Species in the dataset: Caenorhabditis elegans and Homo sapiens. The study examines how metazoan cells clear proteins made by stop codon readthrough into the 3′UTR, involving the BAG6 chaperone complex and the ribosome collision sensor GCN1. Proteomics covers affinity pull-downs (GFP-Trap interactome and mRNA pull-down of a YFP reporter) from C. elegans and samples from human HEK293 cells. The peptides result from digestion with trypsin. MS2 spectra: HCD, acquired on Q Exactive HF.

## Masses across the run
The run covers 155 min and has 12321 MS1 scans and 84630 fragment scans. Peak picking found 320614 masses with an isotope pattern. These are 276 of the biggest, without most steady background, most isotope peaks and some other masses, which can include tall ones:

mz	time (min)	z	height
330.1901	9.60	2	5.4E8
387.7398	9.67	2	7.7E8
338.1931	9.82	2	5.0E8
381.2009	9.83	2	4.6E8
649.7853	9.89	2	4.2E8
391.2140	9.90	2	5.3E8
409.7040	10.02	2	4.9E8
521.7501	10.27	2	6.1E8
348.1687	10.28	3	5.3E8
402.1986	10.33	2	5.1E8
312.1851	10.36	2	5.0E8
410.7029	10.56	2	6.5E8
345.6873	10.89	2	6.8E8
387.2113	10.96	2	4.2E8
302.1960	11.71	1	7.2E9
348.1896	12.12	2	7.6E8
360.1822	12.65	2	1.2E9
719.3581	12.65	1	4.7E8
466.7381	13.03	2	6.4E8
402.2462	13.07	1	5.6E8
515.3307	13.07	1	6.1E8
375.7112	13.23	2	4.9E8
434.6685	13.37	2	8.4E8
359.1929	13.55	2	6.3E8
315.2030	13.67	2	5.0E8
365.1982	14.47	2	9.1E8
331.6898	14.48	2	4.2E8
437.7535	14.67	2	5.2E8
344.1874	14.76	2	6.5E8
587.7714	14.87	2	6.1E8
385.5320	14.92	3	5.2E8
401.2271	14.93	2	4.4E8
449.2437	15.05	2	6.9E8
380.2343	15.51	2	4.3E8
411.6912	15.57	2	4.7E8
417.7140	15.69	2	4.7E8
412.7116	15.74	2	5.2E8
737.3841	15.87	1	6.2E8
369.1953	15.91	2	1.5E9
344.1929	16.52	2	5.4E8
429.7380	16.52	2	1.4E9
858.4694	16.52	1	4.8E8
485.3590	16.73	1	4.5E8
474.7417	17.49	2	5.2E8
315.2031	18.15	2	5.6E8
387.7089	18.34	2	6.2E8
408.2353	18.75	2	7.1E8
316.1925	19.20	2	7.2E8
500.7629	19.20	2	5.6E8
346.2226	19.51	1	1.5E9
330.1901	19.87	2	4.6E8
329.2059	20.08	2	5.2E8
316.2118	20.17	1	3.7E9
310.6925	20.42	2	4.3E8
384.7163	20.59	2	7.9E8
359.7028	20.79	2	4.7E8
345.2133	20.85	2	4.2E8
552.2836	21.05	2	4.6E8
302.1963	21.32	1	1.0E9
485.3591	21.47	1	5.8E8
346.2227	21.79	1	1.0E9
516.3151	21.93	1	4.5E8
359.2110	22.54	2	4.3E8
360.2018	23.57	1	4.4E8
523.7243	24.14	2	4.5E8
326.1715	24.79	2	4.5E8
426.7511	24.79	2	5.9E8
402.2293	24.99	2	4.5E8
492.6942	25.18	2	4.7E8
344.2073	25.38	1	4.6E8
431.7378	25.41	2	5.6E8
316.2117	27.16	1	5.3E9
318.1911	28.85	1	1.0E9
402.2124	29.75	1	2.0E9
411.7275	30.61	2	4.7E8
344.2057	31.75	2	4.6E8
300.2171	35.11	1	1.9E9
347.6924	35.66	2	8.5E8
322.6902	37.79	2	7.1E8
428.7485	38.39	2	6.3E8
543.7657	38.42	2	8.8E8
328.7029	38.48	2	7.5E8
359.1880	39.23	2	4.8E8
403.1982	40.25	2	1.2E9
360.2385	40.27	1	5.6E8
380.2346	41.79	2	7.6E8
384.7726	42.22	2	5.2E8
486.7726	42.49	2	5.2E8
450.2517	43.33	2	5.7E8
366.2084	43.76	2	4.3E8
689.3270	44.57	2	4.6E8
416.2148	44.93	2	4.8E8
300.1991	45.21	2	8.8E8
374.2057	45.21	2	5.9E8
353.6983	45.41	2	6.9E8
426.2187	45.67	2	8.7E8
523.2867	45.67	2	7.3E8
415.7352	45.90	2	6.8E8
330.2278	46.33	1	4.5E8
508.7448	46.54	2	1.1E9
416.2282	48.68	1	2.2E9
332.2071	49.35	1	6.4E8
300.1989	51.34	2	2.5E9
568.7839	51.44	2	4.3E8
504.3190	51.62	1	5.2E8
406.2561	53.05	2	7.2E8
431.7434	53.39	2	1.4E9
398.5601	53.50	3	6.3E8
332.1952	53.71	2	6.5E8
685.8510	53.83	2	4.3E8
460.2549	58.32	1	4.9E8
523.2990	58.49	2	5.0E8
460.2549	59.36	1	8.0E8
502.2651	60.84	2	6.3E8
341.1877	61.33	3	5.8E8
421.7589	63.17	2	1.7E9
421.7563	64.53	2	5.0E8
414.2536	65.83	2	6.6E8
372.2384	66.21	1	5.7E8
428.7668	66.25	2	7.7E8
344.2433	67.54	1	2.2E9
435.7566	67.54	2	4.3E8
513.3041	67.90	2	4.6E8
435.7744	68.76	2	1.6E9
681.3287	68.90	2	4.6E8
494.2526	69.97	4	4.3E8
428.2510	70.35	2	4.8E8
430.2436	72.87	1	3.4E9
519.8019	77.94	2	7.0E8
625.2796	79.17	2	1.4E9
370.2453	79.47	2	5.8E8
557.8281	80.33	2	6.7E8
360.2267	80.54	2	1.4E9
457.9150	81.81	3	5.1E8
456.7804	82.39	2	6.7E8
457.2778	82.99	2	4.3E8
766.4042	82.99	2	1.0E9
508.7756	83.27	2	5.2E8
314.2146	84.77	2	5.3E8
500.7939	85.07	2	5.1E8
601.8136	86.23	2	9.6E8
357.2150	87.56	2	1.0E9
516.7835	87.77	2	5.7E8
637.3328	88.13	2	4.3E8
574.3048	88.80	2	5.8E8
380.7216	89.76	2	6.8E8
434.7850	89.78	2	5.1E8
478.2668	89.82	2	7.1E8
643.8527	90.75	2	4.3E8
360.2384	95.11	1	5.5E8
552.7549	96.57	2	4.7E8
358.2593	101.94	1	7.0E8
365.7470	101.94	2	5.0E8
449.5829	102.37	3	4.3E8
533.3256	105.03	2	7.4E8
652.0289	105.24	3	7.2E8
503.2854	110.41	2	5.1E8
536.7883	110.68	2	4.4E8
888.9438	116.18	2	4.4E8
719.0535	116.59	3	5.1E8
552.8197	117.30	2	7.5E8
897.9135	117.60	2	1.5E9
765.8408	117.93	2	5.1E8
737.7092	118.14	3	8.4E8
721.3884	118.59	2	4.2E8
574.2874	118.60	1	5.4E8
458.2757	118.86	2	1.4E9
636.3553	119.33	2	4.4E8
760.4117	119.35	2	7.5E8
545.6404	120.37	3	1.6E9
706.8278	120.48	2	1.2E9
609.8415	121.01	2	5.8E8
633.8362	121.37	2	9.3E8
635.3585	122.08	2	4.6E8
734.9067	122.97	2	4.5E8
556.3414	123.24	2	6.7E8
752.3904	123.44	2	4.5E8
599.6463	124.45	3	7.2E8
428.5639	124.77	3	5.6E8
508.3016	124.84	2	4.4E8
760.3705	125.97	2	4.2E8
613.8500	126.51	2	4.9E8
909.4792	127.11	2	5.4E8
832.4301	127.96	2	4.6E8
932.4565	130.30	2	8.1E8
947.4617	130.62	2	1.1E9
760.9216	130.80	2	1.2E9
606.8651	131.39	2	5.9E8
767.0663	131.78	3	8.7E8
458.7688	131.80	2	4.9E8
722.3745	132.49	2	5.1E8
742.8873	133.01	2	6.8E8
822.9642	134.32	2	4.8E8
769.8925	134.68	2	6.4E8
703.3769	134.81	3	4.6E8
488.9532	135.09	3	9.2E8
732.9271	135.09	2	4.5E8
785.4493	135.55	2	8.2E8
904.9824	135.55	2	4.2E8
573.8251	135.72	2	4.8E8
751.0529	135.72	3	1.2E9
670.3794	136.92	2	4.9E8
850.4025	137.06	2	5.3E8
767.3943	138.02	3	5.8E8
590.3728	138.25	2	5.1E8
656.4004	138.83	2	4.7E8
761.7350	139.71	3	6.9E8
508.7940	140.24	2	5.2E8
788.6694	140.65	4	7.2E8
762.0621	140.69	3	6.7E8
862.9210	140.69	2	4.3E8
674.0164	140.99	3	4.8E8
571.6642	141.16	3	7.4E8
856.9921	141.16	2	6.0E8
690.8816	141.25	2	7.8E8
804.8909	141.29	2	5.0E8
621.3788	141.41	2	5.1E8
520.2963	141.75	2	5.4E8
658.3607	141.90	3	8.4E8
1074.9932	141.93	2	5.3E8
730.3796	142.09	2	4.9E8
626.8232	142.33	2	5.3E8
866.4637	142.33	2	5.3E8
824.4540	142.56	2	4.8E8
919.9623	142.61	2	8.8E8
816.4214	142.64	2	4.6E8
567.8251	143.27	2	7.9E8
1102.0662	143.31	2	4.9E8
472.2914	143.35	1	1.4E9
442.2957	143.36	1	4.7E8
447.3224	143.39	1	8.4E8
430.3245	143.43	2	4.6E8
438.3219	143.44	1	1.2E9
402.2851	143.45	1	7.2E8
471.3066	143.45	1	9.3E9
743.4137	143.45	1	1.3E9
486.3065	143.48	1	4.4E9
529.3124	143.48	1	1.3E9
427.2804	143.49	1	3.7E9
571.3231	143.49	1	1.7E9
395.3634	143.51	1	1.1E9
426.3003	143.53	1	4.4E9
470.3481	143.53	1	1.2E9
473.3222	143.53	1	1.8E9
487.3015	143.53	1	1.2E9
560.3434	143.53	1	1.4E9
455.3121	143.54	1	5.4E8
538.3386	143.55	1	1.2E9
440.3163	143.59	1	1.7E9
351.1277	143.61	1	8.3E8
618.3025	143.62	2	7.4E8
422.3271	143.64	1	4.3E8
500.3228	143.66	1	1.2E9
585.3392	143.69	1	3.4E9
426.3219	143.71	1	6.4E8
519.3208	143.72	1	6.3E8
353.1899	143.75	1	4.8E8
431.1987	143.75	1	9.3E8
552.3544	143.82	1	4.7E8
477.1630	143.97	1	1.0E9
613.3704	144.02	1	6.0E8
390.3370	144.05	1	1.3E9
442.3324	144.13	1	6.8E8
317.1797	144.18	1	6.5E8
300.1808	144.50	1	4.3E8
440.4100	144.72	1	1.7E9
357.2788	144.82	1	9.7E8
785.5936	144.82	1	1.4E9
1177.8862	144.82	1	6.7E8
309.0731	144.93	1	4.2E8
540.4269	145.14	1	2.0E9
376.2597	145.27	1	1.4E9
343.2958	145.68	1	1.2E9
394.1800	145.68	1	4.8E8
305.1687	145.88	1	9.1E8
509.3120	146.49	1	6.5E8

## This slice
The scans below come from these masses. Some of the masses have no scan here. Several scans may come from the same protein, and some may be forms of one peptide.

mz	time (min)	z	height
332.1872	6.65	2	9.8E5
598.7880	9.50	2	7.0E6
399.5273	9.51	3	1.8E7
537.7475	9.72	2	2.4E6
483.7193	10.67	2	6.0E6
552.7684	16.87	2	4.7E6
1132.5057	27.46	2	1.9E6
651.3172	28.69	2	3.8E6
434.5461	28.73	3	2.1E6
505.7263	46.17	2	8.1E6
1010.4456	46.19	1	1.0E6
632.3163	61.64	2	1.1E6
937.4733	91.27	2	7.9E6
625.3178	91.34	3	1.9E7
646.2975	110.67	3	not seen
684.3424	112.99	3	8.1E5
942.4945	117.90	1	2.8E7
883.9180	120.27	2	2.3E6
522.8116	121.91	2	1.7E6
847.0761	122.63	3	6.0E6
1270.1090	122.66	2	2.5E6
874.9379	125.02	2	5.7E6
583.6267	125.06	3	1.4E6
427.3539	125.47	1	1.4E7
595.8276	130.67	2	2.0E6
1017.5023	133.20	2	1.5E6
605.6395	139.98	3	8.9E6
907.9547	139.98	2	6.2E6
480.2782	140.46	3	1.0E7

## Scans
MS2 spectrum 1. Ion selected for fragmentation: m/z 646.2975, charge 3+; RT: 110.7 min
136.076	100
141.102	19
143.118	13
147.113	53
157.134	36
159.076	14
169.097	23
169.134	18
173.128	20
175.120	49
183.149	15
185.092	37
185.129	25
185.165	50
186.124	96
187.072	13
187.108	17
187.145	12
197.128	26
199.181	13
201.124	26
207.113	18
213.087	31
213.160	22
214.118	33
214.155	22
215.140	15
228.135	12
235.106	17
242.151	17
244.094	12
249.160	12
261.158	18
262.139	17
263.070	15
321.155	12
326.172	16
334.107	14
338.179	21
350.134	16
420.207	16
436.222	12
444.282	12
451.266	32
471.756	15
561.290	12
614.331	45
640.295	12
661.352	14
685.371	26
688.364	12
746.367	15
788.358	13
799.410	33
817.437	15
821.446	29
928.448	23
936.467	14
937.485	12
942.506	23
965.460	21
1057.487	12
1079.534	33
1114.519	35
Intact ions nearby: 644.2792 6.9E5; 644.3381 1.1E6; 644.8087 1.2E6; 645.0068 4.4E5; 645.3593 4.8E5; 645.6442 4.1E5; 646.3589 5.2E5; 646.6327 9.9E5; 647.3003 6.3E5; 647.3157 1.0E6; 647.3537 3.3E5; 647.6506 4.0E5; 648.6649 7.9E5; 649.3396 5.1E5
Candidates:
1) NVYADM[Oxidation]LGEENAYLYR, probability 99%
Source protein: Phosphate carrier protein, mitochondrial (F01G4.6, P40614)
Ion assignments: 136.076: Y immonium | 175.120: y1 | 186.124: a2 | 214.118: b2 | 321.155: y2-NH3 | 334.107: int ADM[Oxidation] | 338.179: y2 | 350.134: int YAD | 451.266: y3 | 614.331: y4 | 640.295: parent-H2O+++ | 685.371: y5 | 799.410: y6 | 928.448: y7 | 1057.487: y8 | 1114.519: y9

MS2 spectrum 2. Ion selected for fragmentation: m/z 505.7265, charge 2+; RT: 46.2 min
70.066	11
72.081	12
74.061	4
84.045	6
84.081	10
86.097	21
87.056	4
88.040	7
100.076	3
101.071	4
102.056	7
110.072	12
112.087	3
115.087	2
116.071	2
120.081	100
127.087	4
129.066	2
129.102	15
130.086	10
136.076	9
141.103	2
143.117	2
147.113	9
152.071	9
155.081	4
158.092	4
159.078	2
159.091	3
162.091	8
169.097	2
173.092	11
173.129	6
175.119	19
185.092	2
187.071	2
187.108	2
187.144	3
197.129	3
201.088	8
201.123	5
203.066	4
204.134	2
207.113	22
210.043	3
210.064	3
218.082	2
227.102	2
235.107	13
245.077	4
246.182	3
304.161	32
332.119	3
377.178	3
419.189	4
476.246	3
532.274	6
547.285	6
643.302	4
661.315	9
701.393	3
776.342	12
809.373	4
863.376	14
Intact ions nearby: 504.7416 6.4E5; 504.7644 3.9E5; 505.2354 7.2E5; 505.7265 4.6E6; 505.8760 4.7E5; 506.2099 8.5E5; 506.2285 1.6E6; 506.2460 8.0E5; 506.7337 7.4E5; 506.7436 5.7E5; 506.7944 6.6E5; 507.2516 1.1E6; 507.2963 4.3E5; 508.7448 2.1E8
Candidates:
1) FSDEIDER, probability 99%
Source protein: Peptidyl-prolyl cis-trans isomerase (cyn-12, Q18445)
Ion assignments: 84.045: E-H2O immonium | 86.097: L/I immonium | 88.040: D immonium | 102.056: E immonium | 112.087: R-NH3 immonium | 120.081: F immonium | 158.092: y1-NH3 | 175.119: y1 | 203.066: int SD | 207.113: a2 | 235.107: b2 | 245.077: int DE | 304.161: y2 | 419.189: y3 | 532.274: y4 | 643.302: y5-H2O | 661.315: y5 | 776.342: y6 | 863.376: y7

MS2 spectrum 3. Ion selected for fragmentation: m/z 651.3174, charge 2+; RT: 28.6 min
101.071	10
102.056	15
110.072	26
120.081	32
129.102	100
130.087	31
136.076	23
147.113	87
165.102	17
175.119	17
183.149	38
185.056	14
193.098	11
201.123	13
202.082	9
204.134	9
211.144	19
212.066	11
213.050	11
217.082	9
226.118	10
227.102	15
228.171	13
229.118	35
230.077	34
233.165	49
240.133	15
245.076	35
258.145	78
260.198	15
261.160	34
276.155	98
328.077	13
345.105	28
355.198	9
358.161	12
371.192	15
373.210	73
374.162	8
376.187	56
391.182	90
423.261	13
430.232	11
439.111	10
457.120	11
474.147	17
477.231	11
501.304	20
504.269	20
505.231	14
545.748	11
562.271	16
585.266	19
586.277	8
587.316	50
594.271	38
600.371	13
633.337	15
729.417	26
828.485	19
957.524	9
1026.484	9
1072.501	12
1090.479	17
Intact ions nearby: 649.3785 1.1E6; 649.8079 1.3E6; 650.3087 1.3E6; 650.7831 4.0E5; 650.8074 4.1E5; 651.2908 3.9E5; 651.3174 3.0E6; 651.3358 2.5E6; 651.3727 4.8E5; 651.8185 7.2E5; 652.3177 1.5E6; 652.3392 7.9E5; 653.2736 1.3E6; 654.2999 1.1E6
Candidates:
1) DNDEVEVKPEK, probability 99%
Source protein: Serine/threonine-protein kinase VRK1 (vrk-1, Q19848)
Ion assignments: 102.056: E immonium | 129.102: y1-H2O | 130.087: y1-NH3 | 147.113: y1 | 202.082: a2 | 212.066: b2-H2O | 213.050: b2-NH3 | 230.077: b2 | 258.145: y2-H2O | 276.155: y2 | 328.077: b3-NH3 | 345.105: b3 | 355.198: y3-H2O | 358.161: int EVE | 373.210: y3 | 457.120: b4-NH3 | 474.147: b4 | 501.304: y4 | 505.231: b9-NH3++ | 600.371: y5 | 729.417: y6 | 828.485: y7 | 957.524: y8 | 1026.484: b9

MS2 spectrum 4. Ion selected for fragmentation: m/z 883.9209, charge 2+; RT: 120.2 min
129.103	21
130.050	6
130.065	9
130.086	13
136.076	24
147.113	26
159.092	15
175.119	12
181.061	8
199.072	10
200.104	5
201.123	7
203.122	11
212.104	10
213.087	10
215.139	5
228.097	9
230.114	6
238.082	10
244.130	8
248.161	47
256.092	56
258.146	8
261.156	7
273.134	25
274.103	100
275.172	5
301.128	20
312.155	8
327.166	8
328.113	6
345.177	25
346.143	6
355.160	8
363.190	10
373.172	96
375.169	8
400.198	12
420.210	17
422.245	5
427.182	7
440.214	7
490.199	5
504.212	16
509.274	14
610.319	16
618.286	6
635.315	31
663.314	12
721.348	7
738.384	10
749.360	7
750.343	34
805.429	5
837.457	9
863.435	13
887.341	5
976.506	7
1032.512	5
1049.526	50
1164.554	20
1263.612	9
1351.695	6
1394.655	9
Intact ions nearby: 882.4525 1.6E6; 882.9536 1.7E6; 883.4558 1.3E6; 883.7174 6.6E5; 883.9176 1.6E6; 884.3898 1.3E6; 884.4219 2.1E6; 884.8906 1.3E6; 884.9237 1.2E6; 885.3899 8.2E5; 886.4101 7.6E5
Candidates:
1) [Acetyl]-SSGVMVDPDVQTSFQK, probability 99%
Source protein: Actin-depolymerizing factor 1, isoforms a/b (F53E2.2, Q07750)
Ion assignments: 129.103: y1-H2O | 130.050: b1 | 130.086: y1-NH3 | 147.113: y1 | 199.072: b2-H2O | 212.104: int QT-H2O | 213.087: int DP | 230.114: int QT | 244.130: int SGV | 256.092: b3-H2O | 258.146: y2-NH3 | 274.103: b3 | 275.172: y2 | 312.155: int VDP | 328.113: int DPD | 345.177: a4 | 346.143: int MVD | 355.160: b4-H2O | 373.172: b4 | 375.169: int SGVM | 422.245: y3 | 427.182: int VDPD | 440.214: int PDVQ | 504.212: b5 | 509.274: y4 | 610.319: y5 | 721.348: y6-NH3 | 738.384: y6 | 1049.526: y9 | 1164.554: y10 | 1263.612: y11 | 1394.655: y12

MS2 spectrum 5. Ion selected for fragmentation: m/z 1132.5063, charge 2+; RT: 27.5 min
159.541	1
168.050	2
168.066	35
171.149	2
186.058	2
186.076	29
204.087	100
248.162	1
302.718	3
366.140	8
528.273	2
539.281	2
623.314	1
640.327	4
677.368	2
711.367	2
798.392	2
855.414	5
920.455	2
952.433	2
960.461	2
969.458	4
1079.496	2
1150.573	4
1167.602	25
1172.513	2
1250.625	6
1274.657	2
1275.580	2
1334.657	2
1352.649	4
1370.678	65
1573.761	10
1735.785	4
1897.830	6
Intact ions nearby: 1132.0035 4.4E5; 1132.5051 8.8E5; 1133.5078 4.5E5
Candidates:
1) VVN[Glycan:HexNAc3Hex3]GSATQYTK as its M+1 isotope, probability 90%
Source protein: V-type proton ATPase subunit S1 (vha-19, Q9TYW1)
Ion assignments: 168.066: oxonium HexNAc-2H2O | 171.149: a2 | 186.076: oxonium HexNAc-H2O | 204.087: oxonium HexNAc | 248.162: y2 | 366.140: oxonium HexHexNAc | 528.273: b6 | 539.281: y4 | 623.314: y5-NH3 | 640.327: y5 | 711.367: y6 | 798.392: y7 | 855.414: y8 | 920.455: b9 | 952.433: y9-NH3 | 969.458: y9 | 1167.602: Y0 | 1370.678: Y1 | 1573.761: Y2 | 1735.785: Y3 | 1897.830: Y4

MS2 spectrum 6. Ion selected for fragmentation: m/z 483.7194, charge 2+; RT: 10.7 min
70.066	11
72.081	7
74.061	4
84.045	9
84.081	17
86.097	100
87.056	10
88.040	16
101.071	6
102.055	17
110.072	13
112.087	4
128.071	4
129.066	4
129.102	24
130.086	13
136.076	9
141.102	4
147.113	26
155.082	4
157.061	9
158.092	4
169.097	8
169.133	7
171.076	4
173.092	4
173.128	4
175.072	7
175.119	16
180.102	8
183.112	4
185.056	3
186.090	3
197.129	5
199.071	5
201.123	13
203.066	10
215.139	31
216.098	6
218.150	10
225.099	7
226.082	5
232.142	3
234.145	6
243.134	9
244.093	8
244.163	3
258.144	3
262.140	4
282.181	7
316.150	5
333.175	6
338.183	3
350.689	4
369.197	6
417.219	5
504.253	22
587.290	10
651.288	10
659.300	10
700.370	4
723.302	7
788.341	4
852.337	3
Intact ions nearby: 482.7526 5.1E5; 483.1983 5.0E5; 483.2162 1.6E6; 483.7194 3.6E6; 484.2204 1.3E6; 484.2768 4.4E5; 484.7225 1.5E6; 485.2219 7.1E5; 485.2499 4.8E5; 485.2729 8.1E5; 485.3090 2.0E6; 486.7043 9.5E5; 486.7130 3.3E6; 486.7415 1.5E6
Candidates:
1) SDLM[Oxidation]SNQR, probability 99%
Source protein: Actin-depolymerizing factor 1, isoforms a/b (F53E2.2, Q07750) (or a close relative)
Ion assignments: 84.045: Q-NH3 immonium | 86.097: L/I immonium | 87.056: N immonium | 88.040: D immonium | 101.071: Q immonium | 112.087: R-NH3 immonium | 158.092: y1-NH3 | 175.072: a2 | 175.119: y1 | 185.056: b2-H2O | 203.066: b2 | 316.150: b3 | 417.219: y3 | 504.253: y4 | 587.290: y5-CH4SO | 651.288: y5 | 700.370: y6-CH4SO

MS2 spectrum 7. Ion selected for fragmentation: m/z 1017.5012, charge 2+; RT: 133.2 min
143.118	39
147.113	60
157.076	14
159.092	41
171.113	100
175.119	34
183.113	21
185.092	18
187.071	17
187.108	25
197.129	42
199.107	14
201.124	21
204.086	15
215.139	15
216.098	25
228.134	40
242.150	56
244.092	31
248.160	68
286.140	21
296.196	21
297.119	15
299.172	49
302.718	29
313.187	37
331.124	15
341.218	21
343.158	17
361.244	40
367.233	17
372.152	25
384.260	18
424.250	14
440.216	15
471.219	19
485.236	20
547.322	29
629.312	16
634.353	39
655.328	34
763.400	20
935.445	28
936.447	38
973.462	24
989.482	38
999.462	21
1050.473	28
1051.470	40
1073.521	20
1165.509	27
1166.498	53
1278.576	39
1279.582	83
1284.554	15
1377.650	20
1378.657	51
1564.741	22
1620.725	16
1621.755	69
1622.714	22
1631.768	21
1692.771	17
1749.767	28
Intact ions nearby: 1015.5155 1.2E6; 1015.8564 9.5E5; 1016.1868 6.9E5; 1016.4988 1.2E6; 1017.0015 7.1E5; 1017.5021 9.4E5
Candidates:
1) VALGAGGEVLDDGDESWITK as its M+2 isotope, probability 99%
Source protein: ANK_REP_REGION domain-containing protein (CELE_F22G12.4, O45398)
Ion assignments: 143.118: a2 | 147.113: y1 | 159.092: W immonium | 171.113: b2 | 242.150: int ALG | 244.092: int GGE | 248.160: y2 | 286.140: int GEV | 299.172: int LGAG | 313.187: int ALGA | 341.218: b4 | 343.158: int GGEV | 361.244: y3 | 547.322: y4 | 634.353: y5 | 763.400: y6 | 935.445: y8 | 936.447: y8 M+1 | 1050.473: y9 | 1051.470: y9 M+1 | 1165.509: y10 | 1278.576: y11 | 1279.582: y11 M+1 | 1377.650: y12 | 1378.657: y12 M+1 | 1620.725: y15

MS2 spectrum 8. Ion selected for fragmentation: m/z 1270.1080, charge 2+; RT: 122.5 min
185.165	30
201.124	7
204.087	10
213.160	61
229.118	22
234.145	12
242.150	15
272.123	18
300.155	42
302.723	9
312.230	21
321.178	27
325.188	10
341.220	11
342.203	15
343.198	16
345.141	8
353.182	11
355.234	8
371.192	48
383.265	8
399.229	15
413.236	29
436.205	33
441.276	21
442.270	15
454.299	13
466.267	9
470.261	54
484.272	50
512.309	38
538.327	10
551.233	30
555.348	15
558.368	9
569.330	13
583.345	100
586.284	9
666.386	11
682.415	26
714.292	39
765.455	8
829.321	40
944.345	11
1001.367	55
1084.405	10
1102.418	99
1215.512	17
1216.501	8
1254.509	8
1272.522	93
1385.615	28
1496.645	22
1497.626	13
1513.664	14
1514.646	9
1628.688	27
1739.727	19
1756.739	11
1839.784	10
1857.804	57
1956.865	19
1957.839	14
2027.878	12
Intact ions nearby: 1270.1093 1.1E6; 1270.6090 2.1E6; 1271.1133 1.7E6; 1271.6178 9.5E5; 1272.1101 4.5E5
Candidates:
1) VIVEAAVTQDQLGITGDDYDDSSK, probability 99%
Source protein: Actin-depolymerizing factor 1, isoforms a/b (F53E2.2, Q07750)
Ion assignments: 185.165: a2 | 201.124: int VT | 213.160: b2 | 229.118: int VE | 234.145: y2 | 242.150: int QL | 272.123: int EAA | 300.155: int VEA | 312.230: b3 | 321.178: y3 | 342.203: int IVE | 343.198: int AAVT | 345.141: int TQD | 371.192: int VEAA | 436.205: y4 | 441.276: b4 | 512.309: b5 | 551.233: y5 | 555.348: a6 | 583.345: b6 | 682.415: b7 | 714.292: y6 | 765.455: b8-H2O | 829.321: y7 | 944.345: y8 | 1001.367: y9 | 1084.405: y10-H2O | 1102.418: y10 | 1215.512: y11 | 1254.509: y12-H2O | 1272.522: y12 | 1385.615: y13 | 1496.645: y14-NH3 | 1513.664: y14 | 1628.688: y15 | 1739.727: y16-NH3 | 1756.739: y16 | 1839.784: y17-H2O | 1857.804: y17 | 1956.865: y18 | 2027.878: y19

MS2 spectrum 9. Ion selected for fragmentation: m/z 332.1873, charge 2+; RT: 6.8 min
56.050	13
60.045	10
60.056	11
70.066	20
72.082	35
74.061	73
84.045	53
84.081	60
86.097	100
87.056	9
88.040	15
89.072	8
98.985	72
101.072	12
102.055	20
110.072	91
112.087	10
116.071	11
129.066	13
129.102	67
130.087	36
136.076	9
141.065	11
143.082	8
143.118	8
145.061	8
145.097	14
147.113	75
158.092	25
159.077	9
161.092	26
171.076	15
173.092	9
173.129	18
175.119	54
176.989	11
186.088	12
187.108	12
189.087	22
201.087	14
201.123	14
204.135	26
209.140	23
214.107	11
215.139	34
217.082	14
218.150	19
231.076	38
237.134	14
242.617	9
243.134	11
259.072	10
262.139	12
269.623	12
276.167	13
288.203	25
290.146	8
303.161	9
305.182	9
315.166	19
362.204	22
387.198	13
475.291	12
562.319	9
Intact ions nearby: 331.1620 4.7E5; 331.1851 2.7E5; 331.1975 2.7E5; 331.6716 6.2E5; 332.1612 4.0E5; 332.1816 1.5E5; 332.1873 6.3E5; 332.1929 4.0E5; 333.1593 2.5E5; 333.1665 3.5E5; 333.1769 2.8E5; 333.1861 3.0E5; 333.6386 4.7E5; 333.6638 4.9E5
Candidates:
1) TSLGTGK, probability 95%
Source protein: Actin-depolymerizing factor 1, isoforms a/b (F53E2.2, Q07750)
Ion assignments: 60.045: S immonium | 74.061: a1 | 84.081: K-NH3 immonium | 86.097: L/I immonium | 129.102: y1-H2O | 130.087: y1-NH3 | 147.113: y1 | 161.092: a2 | 171.076: b2-H2O | 173.092: y4-NH3++ | 187.108: y2-NH3 | 189.087: b2 | 204.135: y2 | 305.182: y3 | 362.204: y4 | 475.291: y5 | 562.319: y6

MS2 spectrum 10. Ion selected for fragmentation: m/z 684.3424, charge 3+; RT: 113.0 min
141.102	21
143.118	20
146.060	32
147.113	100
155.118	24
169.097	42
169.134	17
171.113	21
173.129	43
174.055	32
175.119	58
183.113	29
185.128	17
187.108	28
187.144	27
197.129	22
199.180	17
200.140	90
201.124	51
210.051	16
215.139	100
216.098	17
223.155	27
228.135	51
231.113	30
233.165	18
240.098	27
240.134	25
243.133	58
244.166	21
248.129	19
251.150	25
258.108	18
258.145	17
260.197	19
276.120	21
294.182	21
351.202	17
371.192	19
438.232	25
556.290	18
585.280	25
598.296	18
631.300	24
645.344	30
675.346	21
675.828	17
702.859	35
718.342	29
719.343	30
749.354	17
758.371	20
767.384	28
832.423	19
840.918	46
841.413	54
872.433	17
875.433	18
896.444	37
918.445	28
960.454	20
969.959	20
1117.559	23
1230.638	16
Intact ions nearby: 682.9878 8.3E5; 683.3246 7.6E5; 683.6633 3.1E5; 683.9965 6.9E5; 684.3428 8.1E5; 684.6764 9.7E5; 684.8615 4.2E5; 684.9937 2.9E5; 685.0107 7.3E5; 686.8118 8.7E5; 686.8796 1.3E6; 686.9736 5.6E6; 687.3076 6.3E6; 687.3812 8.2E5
Candidates:
1) IEQFEDIERPNELSGFK, probability 99%
Source protein: FHA domain-containing protein (mcrs-1, G5ED60)
Ion assignments: 147.113: y1 | 215.139: a2 | 240.134: int LSG-H2O | 243.133: b2 | 258.145: int LSG | 294.182: y2 | 351.202: y3 | 371.192: b3 | 438.232: y4 | 645.344: y11++ | 702.859: y12++ | 758.371: y13-H2O++ | 767.384: y13++ | 840.918: y14++ | 841.413: y14++ M+1 | 960.454: y16-H2O++

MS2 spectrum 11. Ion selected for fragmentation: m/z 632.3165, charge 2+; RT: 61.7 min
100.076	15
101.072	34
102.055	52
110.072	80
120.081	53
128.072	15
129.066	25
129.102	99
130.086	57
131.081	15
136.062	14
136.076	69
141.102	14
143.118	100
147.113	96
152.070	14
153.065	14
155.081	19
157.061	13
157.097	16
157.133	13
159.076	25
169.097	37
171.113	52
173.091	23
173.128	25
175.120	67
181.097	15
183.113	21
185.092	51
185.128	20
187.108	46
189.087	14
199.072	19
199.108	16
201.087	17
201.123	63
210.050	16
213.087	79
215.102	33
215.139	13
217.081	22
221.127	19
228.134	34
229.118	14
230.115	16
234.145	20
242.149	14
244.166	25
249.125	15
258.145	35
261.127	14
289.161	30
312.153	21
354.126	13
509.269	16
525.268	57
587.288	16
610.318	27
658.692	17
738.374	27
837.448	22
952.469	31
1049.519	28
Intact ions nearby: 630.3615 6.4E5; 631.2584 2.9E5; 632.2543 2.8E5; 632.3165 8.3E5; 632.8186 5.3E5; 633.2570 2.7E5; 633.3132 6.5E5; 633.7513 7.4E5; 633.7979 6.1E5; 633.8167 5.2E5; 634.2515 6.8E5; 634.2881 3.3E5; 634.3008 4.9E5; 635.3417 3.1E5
Compared with scan 4, this peptide measures about 503.21 Da lighter. Shared peaks include scan 4's y1, y4, y5, y6 and y9.
Candidates:
1) VDPDVQTSFQK, probability 99%
Source protein: Actin-depolymerizing factor 1, isoforms a/b (F53E2.2, Q07750)
Ion assignments: 101.072: Q immonium | 120.081: F immonium | 129.102: y1-H2O | 130.086: y1-NH3 | 147.113: y1 | 187.108: a2 | 215.102: b2 | 258.145: y2-NH3 | 312.153: b3 | 509.269: y4 | 525.268: y9++ | 610.318: y5 | 738.374: y6 | 837.448: y7 | 952.469: y8 | 1049.519: y9

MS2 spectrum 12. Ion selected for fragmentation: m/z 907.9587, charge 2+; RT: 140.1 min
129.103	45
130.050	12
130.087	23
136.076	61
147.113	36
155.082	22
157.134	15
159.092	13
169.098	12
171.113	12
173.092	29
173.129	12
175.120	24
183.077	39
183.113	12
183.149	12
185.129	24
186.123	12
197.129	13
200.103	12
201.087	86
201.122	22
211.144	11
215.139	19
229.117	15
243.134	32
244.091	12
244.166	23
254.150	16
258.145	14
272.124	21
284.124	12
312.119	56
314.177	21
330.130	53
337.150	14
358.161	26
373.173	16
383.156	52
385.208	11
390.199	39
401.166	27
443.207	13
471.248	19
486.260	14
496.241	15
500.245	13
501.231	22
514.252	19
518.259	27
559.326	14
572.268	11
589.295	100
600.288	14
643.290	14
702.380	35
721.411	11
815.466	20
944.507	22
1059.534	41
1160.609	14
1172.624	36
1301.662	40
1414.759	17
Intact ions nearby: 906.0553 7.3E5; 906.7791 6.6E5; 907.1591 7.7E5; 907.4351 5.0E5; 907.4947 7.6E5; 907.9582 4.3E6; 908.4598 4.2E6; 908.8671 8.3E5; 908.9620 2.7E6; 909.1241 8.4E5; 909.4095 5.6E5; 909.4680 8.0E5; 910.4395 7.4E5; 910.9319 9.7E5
Candidates:
1) EAEALELDELIAQNEK, probability 99%
Source protein: Small ribosomal subunit protein mS26 (mrps-26, Q95QS3)
Ion assignments: 129.103: y1-H2O | 130.087: y1-NH3 | 147.113: y1 | 157.134: int AL-CO | 173.092: a2 | 183.077: b2-H2O | 185.129: int AL | 200.103: int AQ | 201.087: b2 | 201.122: int LD-CO | 215.139: int LE-CO | 229.117: int LD | 243.134: int LE | 244.091: int NE | 258.145: y2-H2O | 272.124: int AEA | 312.119: b3-H2O | 330.130: b3 | 358.161: int ELD | 373.173: y3-NH3 | 383.156: b4-H2O | 385.208: int AEAL | 390.199: y3 | 401.166: b4 | 471.248: int LELD | 486.260: a5 | 496.241: b5-H2O | 500.245: y4-H2O | 501.231: y4-NH3 | 514.252: b5 | 518.259: y4 | 572.268: y5-NH3 | 589.295: y5 | 643.290: b6 | 702.380: y6 | 815.466: y7 | 944.507: y8 | 1059.534: y9 | 1172.624: y10 | 1301.662: y11

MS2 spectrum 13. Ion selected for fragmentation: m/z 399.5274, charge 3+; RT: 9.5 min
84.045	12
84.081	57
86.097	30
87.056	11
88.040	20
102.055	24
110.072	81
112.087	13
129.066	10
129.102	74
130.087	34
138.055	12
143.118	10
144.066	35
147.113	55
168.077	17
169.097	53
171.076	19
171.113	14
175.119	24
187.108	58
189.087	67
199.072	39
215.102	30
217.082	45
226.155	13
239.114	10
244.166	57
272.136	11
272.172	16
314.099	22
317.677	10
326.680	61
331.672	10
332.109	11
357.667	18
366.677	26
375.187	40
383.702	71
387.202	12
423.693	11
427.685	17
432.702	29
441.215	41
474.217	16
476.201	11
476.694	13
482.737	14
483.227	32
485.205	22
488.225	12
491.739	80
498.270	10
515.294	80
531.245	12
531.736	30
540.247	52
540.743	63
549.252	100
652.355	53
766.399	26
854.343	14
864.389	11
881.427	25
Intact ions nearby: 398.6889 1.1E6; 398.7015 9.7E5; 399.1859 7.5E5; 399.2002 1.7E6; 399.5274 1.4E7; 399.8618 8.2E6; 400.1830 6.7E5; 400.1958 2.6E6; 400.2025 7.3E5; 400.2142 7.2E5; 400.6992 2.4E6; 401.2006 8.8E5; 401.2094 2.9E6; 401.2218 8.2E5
Candidates:
1) VDTDNHDRPK, probability 99%
Source protein: Peptidyl-prolyl cis-trans isomerase (cyn-12, Q18445)
Ion assignments: 84.081: K-NH3 immonium | 87.056: N immonium | 88.040: D immonium | 110.072: H immonium | 112.087: R-NH3 immonium | 129.102: y1-H2O | 130.087: y1-NH3 | 147.113: y1 | 187.108: a2 | 189.087: int DT-CO | 199.072: int DT-H2O | 215.102: b2 | 217.082: int DT | 226.155: y2-H2O | 244.166: y2 | 272.136: int DR | 314.099: int DTD-H2O | 317.677: y5-H2O++ | 326.680: y5++ | 332.109: int DTD | 375.187: y6-NH3++ | 383.702: y6++ | 432.702: y7-NH3++ | 441.215: y7++ | 482.737: y8-H2O++ | 483.227: y8-NH3++ | 491.739: y8++ | 498.270: y4-NH3 | 515.294: y4 | 540.247: y9-H2O++ | 540.743: y9-NH3++ | 549.252: y9++ | 652.355: y5 | 766.399: y6 | 864.389: y7-NH3 | 881.427: y7

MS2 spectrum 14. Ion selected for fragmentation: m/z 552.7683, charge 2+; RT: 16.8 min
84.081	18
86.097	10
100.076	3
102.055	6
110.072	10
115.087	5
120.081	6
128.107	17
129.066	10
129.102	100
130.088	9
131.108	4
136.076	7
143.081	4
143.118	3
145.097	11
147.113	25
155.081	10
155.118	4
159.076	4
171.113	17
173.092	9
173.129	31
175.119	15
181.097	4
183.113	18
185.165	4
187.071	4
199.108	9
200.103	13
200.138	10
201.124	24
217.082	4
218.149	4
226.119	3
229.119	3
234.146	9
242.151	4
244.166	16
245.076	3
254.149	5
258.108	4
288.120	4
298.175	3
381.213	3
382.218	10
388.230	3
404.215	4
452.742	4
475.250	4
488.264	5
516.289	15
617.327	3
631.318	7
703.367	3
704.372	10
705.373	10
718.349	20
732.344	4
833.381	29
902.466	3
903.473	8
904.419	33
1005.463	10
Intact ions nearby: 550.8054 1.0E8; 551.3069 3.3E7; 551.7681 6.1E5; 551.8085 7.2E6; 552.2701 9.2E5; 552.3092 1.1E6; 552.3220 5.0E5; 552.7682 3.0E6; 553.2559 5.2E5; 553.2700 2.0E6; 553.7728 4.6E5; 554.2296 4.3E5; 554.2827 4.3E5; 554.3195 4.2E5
Candidates:
1) VTADSDQNVR, probability 99%
Source protein: Protein VAC14 homolog (vacl-14, Q21225)
Ion assignments: 173.129: a2 | 175.119: y1 | 183.113: b2-H2O | 201.124: b2 | 244.166: a3 | 254.149: b3-H2O | 288.120: int TAD | 388.230: y3 | 516.289: y4 | 631.318: y5 | 718.349: y6 | 833.381: y7 | 904.419: y8 | 1005.463: y9

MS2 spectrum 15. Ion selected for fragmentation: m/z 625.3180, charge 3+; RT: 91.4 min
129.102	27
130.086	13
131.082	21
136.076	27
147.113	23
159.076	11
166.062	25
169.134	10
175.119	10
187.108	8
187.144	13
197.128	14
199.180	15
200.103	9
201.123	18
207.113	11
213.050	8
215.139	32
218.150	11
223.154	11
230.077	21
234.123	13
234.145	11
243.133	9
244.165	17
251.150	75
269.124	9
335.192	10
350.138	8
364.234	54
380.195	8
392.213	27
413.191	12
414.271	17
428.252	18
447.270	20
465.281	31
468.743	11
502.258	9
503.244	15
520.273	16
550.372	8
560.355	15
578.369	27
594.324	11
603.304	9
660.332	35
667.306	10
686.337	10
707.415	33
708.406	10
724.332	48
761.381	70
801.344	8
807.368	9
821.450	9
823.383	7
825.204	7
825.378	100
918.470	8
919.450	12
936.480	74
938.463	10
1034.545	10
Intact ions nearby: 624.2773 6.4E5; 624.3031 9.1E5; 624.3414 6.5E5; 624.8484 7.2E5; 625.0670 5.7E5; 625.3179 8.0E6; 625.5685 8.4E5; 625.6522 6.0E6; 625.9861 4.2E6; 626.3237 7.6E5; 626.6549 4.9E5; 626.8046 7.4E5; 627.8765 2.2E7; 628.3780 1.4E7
Candidates:
1) IHLTLENDITGM[Oxidation]QGTSK, probability 99%
Source protein: V-type proton ATPase subunit S1 (vha-19, Q9TYW1)
Ion assignments: 129.102: y1-H2O | 130.086: y1-NH3 | 131.082: int TG-CO | 147.113: y1 | 159.076: int TG | 187.144: int LT-CO | 197.128: int LT-H2O | 215.139: int LT | 223.154: a2 | 230.077: int ND | 234.145: y2 | 243.133: int LE | 251.150: b2 | 335.192: y3 | 364.234: b3 | 392.213: y4 | 413.191: y8++ | 447.270: b4-H2O | 465.281: b4 | 468.743: b8++ | 502.258: y5-H2O | 503.244: y5-NH3 | 520.273: y5 | 550.372: a5 | 560.355: b5-H2O | 578.369: b5 | 660.332: y7-CH4SO | 667.306: y6 | 707.415: b6 | 724.332: y7 | 761.381: b14-H2O++ | 807.368: y8-H2O | 821.450: b7 | 825.378: y8 | 918.470: b8-H2O | 919.450: b8-NH3 | 936.480: b8 | 938.463: y9

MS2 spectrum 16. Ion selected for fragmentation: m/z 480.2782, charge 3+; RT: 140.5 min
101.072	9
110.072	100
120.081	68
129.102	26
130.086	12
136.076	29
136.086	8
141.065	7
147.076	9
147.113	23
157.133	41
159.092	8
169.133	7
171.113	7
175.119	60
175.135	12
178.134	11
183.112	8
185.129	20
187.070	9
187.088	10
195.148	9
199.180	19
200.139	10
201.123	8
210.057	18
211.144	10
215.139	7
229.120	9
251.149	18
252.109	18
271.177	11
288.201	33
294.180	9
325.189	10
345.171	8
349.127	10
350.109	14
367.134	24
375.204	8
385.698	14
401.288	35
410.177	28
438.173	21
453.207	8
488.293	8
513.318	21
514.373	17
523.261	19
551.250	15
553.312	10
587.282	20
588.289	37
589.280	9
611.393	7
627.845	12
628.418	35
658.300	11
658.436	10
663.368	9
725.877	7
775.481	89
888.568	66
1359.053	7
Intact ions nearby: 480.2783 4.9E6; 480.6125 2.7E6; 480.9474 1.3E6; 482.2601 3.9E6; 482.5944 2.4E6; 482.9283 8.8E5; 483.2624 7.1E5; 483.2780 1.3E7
Candidates:
1) LADNHLFNLLIR, probability 99%
Source protein: CaDmium Responsive (cdr-2, G5ECX9)
Ion assignments: 110.072: H immonium | 120.081: F immonium | 157.133: a2 | 175.119: y1 | 185.129: b2 | 187.070: int AD | 251.149: int HL | 252.109: int NH | 271.177: y2-NH3 | 288.201: y2 | 367.134: int DNH | 375.204: int LFN | 401.288: y3 | 438.173: int ADNH | 513.318: y8++ | 514.373: y4 | 523.261: a5 | 551.250: b5 | 611.393: y5-NH3 | 627.845: y10++ | 628.418: y5 | 663.368: y11++ | 775.481: y6 | 888.568: y7

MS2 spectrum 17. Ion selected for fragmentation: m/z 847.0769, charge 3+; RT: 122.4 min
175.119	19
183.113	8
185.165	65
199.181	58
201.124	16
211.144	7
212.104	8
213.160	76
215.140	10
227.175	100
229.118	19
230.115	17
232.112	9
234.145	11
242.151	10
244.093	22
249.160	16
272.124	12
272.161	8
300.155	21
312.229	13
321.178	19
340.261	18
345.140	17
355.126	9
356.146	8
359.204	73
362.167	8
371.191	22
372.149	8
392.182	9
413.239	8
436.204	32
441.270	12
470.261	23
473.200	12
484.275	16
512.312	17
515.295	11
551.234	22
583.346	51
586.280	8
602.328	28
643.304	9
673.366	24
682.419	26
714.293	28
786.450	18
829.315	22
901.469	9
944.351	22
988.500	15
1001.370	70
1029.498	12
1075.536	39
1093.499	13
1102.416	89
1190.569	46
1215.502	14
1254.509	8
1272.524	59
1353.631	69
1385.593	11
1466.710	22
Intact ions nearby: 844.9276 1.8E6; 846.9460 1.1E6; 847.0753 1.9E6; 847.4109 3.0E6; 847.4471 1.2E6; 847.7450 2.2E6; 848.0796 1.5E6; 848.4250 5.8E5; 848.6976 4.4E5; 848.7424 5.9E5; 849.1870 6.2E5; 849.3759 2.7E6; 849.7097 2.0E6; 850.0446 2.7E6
The same neutral mass as scan 8, in a different charge state and at about the same time. The peaks in common include that scan's y6, y7, y8, y9, y10, y11, y12 and y13.
Candidates:
1) VIVEAAVTQDQLGITGDDYDDSSK, probability 99%
Source protein: Actin-depolymerizing factor 1, isoforms a/b (F53E2.2, Q07750)
Ion assignments: 183.113: int VT-H2O | 185.165: a2 | 201.124: int VT | 212.104: int TQ-H2O | 213.160: b2 | 215.140: int IT | 229.118: int VE | 230.115: int TQ | 234.145: y2 | 242.151: int QL | 244.093: int QD | 272.124: int EAA | 272.161: int AVT | 300.155: int VEA | 312.229: b3 | 321.178: y3 | 345.140: int TQD | 371.191: int VEAA | 372.149: int QDQ | 413.239: int IVEA | 436.204: y4 | 441.270: b4 | 473.200: int TQDQ | 512.312: b5 | 551.234: y5 | 583.346: b6 | 682.419: b7 | 714.293: y6 | 829.315: y7 | 944.351: y8 | 1001.370: y9 | 1102.416: y10 | 1215.502: y11 | 1254.509: y12-H2O | 1272.524: y12 | 1385.593: y13

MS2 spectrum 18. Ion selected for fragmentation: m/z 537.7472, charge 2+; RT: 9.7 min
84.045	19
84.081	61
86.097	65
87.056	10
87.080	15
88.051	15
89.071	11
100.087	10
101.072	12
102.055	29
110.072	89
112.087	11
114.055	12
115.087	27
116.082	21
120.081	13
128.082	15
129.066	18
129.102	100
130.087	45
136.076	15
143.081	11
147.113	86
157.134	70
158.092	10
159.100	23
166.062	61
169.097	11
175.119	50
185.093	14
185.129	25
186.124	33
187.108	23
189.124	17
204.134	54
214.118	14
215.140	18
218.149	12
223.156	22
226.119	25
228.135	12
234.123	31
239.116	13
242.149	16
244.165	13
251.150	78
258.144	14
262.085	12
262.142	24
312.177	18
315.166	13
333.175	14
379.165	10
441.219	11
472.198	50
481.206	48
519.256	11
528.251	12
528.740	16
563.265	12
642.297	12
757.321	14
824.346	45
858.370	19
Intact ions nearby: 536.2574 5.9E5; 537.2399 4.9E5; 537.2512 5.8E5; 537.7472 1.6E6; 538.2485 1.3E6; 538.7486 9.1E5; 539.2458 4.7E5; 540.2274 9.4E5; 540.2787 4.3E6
Candidates:
1) IHTC[Carbamidomethyl]TEEGK, probability 99%
Source protein: Serine/threonine-protein kinase VRK1 (vrk-1, Q19848)
Ion assignments: 84.045: E-H2O immonium | 84.081: K-NH3 immonium | 86.097: L/I immonium | 102.055: E immonium | 110.072: H immonium | 129.102: y1-H2O | 130.087: y1-NH3 | 147.113: y1 | 186.124: y2-H2O | 187.108: y2-NH3 | 204.134: y2 | 223.156: a2 | 251.150: b2 | 315.166: y3-H2O | 333.175: y3 | 472.198: y8-H2O++ | 481.206: y8++ | 528.740: parent-H2O++ | 563.265: y5 | 824.346: y7

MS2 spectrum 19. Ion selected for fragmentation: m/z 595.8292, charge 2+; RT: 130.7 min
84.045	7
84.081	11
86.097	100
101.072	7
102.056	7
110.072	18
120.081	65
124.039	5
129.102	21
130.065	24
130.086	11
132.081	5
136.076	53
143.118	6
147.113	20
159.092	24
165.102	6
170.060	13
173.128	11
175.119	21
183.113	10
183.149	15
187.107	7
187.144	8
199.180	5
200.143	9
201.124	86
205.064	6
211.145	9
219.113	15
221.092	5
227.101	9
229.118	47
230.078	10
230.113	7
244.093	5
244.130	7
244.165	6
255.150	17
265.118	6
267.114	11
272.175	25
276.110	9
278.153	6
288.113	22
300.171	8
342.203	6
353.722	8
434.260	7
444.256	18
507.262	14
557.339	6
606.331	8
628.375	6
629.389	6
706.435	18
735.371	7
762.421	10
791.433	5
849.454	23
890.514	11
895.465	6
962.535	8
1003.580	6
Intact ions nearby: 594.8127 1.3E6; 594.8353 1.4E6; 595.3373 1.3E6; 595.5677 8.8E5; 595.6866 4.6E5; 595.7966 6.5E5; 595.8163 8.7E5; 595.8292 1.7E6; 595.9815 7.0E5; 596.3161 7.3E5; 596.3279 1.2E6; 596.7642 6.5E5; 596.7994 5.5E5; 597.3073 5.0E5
Candidates:
1) DLLSGVVTQMK, probability 99%
Source protein: Protein VAC14 homolog (vacl-14, Q21225)
Ion assignments: 84.045: Q-NH3 immonium | 84.081: K-NH3 immonium | 86.097: L/I immonium | 101.072: Q immonium | 129.102: y1-H2O | 130.086: y1-NH3 | 147.113: y1 | 201.124: a2 | 229.118: b2 | 244.130: int SGV | 278.153: y2 | 342.203: b3 | 507.262: y4 | 606.331: y5 | 762.421: y7 | 849.454: y8 | 962.535: y9

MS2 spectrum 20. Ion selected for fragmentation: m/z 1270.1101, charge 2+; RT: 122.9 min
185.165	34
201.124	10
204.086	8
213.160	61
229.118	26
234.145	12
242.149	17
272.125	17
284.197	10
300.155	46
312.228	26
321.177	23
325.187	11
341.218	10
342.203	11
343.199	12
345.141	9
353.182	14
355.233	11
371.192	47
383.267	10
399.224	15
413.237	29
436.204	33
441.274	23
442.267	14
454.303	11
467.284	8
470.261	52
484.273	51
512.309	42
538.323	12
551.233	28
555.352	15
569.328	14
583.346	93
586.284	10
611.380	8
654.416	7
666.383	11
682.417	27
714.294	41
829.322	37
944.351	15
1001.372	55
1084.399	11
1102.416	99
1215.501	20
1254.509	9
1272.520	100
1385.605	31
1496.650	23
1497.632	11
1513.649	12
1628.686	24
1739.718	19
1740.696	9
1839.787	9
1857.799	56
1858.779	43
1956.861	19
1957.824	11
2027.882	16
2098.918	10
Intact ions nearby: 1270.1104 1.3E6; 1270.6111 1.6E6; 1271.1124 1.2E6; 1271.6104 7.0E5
Same neutral mass as scan 17, in a different charge state. Shared peaks include scan 17's y6, y7, y8, y9, y10, y11, y12 and y13.
Candidates:
1) VIVEAAVTQDQLGITGDDYDDSSK, probability 99%
Source protein: Actin-depolymerizing factor 1, isoforms a/b (F53E2.2, Q07750)
Ion assignments: 185.165: a2 | 201.124: int VT | 213.160: b2 | 229.118: int VE | 234.145: y2 | 242.149: int QL | 272.125: int EAA | 284.197: int LGI | 300.155: int VEA | 312.228: b3 | 321.177: y3 | 342.203: int IVE | 343.199: int AAVT | 345.141: int TQD | 371.192: int VEAA | 413.237: int IVEA | 436.204: y4 | 441.274: b4 | 512.309: b5 | 551.233: y5 | 555.352: a6 | 583.346: b6 | 654.416: a7 | 682.417: b7 | 714.294: y6 | 829.322: y7 | 944.351: y8 | 1001.372: y9 | 1084.399: y10-H2O | 1102.416: y10 | 1215.501: y11 | 1254.509: y12-H2O | 1272.520: y12 | 1385.605: y13 | 1496.650: y14-NH3 | 1628.686: y15 | 1739.718: y16-NH3 | 1839.787: y17-H2O | 1857.799: y17 | 1956.861: y18

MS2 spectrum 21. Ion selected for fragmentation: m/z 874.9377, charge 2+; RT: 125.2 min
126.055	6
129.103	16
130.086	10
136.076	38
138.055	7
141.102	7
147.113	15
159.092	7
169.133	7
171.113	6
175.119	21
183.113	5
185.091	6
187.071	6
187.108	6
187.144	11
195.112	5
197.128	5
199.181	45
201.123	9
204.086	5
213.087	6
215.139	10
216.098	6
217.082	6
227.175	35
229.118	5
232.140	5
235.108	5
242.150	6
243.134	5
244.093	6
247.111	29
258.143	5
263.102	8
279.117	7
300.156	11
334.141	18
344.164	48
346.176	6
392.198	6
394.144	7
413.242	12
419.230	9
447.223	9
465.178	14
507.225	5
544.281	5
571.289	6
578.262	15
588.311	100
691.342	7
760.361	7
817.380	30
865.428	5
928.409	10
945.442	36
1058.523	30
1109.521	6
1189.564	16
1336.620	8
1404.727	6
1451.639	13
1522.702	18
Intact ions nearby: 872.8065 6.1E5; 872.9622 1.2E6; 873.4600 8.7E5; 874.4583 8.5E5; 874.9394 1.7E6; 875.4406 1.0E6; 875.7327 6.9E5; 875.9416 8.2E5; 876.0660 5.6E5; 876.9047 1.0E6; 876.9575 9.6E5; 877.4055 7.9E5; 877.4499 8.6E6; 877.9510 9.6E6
Candidates:
1) IIADFMIQGGDPTGTGR, probability 99%
Source protein: Peptidyl-prolyl cis-trans isomerase (cyn-12, Q18445)
Ion assignments: 175.119: y1 | 185.091: int DP-CO | 187.071: int AD | 199.181: a2 | 213.087: int DP | 216.098: int GTG | 227.175: b2 | 232.140: y2 | 235.108: int DF-CO | 242.150: int IQ | 263.102: int DF | 279.117: int FM | 300.156: int IAD | 334.141: int ADF | 392.198: int FMI | 394.144: int DFM | 413.242: b4 | 447.223: int IADF | 465.178: int ADFM | 507.225: int DFMI | 571.289: y6-NH3 | 588.311: y6 | 691.342: b6 | 760.361: y8 | 817.380: y9 | 928.409: y10-NH3 | 945.442: y10 | 1058.523: y11 | 1189.564: y12 | 1336.620: y13 | 1451.639: y14 | 1522.702: y15

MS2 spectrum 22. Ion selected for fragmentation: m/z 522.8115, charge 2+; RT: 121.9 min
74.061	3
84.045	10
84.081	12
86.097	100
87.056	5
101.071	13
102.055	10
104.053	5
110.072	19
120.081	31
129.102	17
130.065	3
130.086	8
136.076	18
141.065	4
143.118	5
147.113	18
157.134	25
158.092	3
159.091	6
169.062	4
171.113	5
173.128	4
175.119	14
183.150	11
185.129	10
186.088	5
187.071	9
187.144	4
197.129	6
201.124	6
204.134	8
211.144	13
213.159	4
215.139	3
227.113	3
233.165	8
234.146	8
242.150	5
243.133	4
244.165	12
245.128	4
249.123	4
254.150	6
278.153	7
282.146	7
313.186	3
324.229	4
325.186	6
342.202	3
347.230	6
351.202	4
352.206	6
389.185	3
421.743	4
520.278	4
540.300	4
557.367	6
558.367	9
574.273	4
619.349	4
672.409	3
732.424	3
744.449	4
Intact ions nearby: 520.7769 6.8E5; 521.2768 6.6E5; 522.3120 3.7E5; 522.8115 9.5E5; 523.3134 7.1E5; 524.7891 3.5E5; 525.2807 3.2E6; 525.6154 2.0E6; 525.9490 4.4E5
Candidates:
1) ALQLVLEMK, probability 99%
Source protein: Probable DNA replication complex GINS protein PSF1 (psf-1, Q22019)
Ion assignments: 84.045: E-H2O immonium | 84.081: K-NH3 immonium | 86.097: L/I immonium | 101.071: Q immonium | 102.055: E immonium | 104.053: M immonium | 129.102: y1-H2O | 130.086: y1-NH3 | 147.113: y1 | 157.134: a2 | 185.129: b2 | 278.153: y2 | 313.186: b3 | 342.202: int VLE | 389.185: y3-H2O | 421.743: y7-H2O++ | 520.278: y4 | 619.349: y5 | 732.424: y6

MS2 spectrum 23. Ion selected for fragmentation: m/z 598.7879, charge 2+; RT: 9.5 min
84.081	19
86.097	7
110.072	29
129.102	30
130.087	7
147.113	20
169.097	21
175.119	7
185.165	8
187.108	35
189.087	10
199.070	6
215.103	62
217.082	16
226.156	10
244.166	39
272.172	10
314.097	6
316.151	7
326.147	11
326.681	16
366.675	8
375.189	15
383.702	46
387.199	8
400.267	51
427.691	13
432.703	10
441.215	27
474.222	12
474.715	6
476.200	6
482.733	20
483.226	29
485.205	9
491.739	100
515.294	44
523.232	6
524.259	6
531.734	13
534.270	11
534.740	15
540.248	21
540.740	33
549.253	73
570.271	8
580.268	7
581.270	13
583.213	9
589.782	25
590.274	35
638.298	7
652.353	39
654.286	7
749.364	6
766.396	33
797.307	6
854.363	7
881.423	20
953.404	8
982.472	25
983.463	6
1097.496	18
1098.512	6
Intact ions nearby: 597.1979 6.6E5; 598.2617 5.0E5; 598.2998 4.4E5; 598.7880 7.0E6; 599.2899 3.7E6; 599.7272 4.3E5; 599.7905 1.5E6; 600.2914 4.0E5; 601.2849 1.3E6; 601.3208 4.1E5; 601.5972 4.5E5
Same neutral mass as scan 13, in a different charge state and at about the same time. Recurring here: scan 13's y5, y5++, y6, y6++, y7, y7++, y8++ and y9++.
Candidates:
1) VDTDNHDRPK, probability 99%
Source protein: Peptidyl-prolyl cis-trans isomerase (cyn-12, Q18445)
Ion assignments: 84.081: K-NH3 immonium | 110.072: H immonium | 129.102: y1-H2O | 130.087: y1-NH3 | 147.113: y1 | 187.108: a2 | 189.087: int DT-CO | 199.070: int DT-H2O | 215.103: b2 | 217.082: int DT | 226.156: y2-H2O | 244.166: y2 | 316.151: b3 | 326.681: y5++ | 375.189: y6-NH3++ | 383.702: y6++ | 400.267: y3 | 432.703: y7-NH3++ | 441.215: y7++ | 482.733: y8-H2O++ | 483.226: y8-NH3++ | 491.739: y8++ | 515.294: y4 | 540.248: y9-H2O++ | 540.740: y9-NH3++ | 549.253: y9++ | 589.782: parent-H2O++ | 590.274: parent-NH3++ | 652.353: y5 | 749.364: y6-NH3 | 766.396: y6 | 797.307: b7 | 881.423: y7 | 953.404: b8 | 982.472: y8 | 1097.496: y9

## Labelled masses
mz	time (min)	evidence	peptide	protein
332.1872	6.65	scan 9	TSLGTGK	F53E2.2
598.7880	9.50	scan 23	VDTDNHDRPK	cyn-12
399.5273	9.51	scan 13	VDTDNHDRPK	cyn-12
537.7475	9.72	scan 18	IHTC[Carbamidomethyl]TEEGK	vrk-1
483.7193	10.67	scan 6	SDLM[Oxidation]SNQR	F53E2.2 (or a close relative)
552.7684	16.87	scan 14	VTADSDQNVR	vacl-14
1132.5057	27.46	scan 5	VVN[Glycan:HexNAc3Hex3]GSATQYTK as its M+1 isotope	vha-19
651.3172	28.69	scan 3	DNDEVEVKPEK	vrk-1
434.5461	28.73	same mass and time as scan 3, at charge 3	DNDEVEVKPEK	vrk-1
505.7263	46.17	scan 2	FSDEIDER	cyn-12
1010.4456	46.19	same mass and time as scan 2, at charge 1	FSDEIDER	cyn-12
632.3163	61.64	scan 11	VDPDVQTSFQK	F53E2.2
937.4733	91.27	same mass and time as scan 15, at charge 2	IHLTLENDITGM[Oxidation]QGTSK	vha-19
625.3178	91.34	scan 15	IHLTLENDITGM[Oxidation]QGTSK	vha-19
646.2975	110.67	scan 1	NVYADM[Oxidation]LGEENAYLYR	F01G4.6
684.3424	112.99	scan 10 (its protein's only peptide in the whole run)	IEQFEDIERPNELSGFK	mcrs-1 (rests on one peptide)
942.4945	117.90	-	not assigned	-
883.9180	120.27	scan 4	[Acetyl]-SSGVMVDPDVQTSFQK	F53E2.2
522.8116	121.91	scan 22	ALQLVLEMK	psf-1
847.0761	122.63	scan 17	VIVEAAVTQDQLGITGDDYDDSSK	F53E2.2
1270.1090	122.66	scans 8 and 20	VIVEAAVTQDQLGITGDDYDDSSK	F53E2.2
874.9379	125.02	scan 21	IIADFMIQGGDPTGTGR	cyn-12
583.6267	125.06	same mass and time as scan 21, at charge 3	IIADFMIQGGDPTGTGR	cyn-12
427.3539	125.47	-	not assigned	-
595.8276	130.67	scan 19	DLLSGVVTQMK	vacl-14
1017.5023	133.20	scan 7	VALGAGGEVLDDGDESWITK as its M+2 isotope	ANK_REP_REGION domain-containing protein (O45398)
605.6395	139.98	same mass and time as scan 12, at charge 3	EAEALELDELIAQNEK	mrps-26
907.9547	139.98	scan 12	EAEALELDELIAQNEK	mrps-26
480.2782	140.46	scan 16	LADNHLFNLLIR	cdr-2

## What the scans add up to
- Scans 2, 13, 21 and 23: 3 peptides of Peptidyl-prolyl cis-trans isomerase (cyn-12, Q18445). These scans cover residues 54-70, 80-87 and 143-152 of its 169 residues.
- Scans 3 and 18: 2 peptides of Serine/threonine-protein kinase VRK1 (vrk-1, Q19848). These scans cover residues 46-54 and 361-371 of its 610 residues.
- Scans 4, 6, 8, 9, 11, 17 and 20: 5 peptides of Actin-depolymerizing factor 1, isoforms a/b (F53E2.2, Q07750). These scans cover residues 2-17, 37-60, 131-137 and 204-211 of its 212 residues. 1 of the peptides could also come from a close relative.
- Scans 5 and 15: 2 peptides of V-type proton ATPase subunit S1 (vha-19, Q9TYW1). These scans cover residues 259-275 and 328-338 of its 451 residues.
- Scans 14 and 19: 2 peptides of Protein VAC14 homolog (vacl-14, Q21225). These scans cover residues 141-150 and 680-690 of its 694 residues.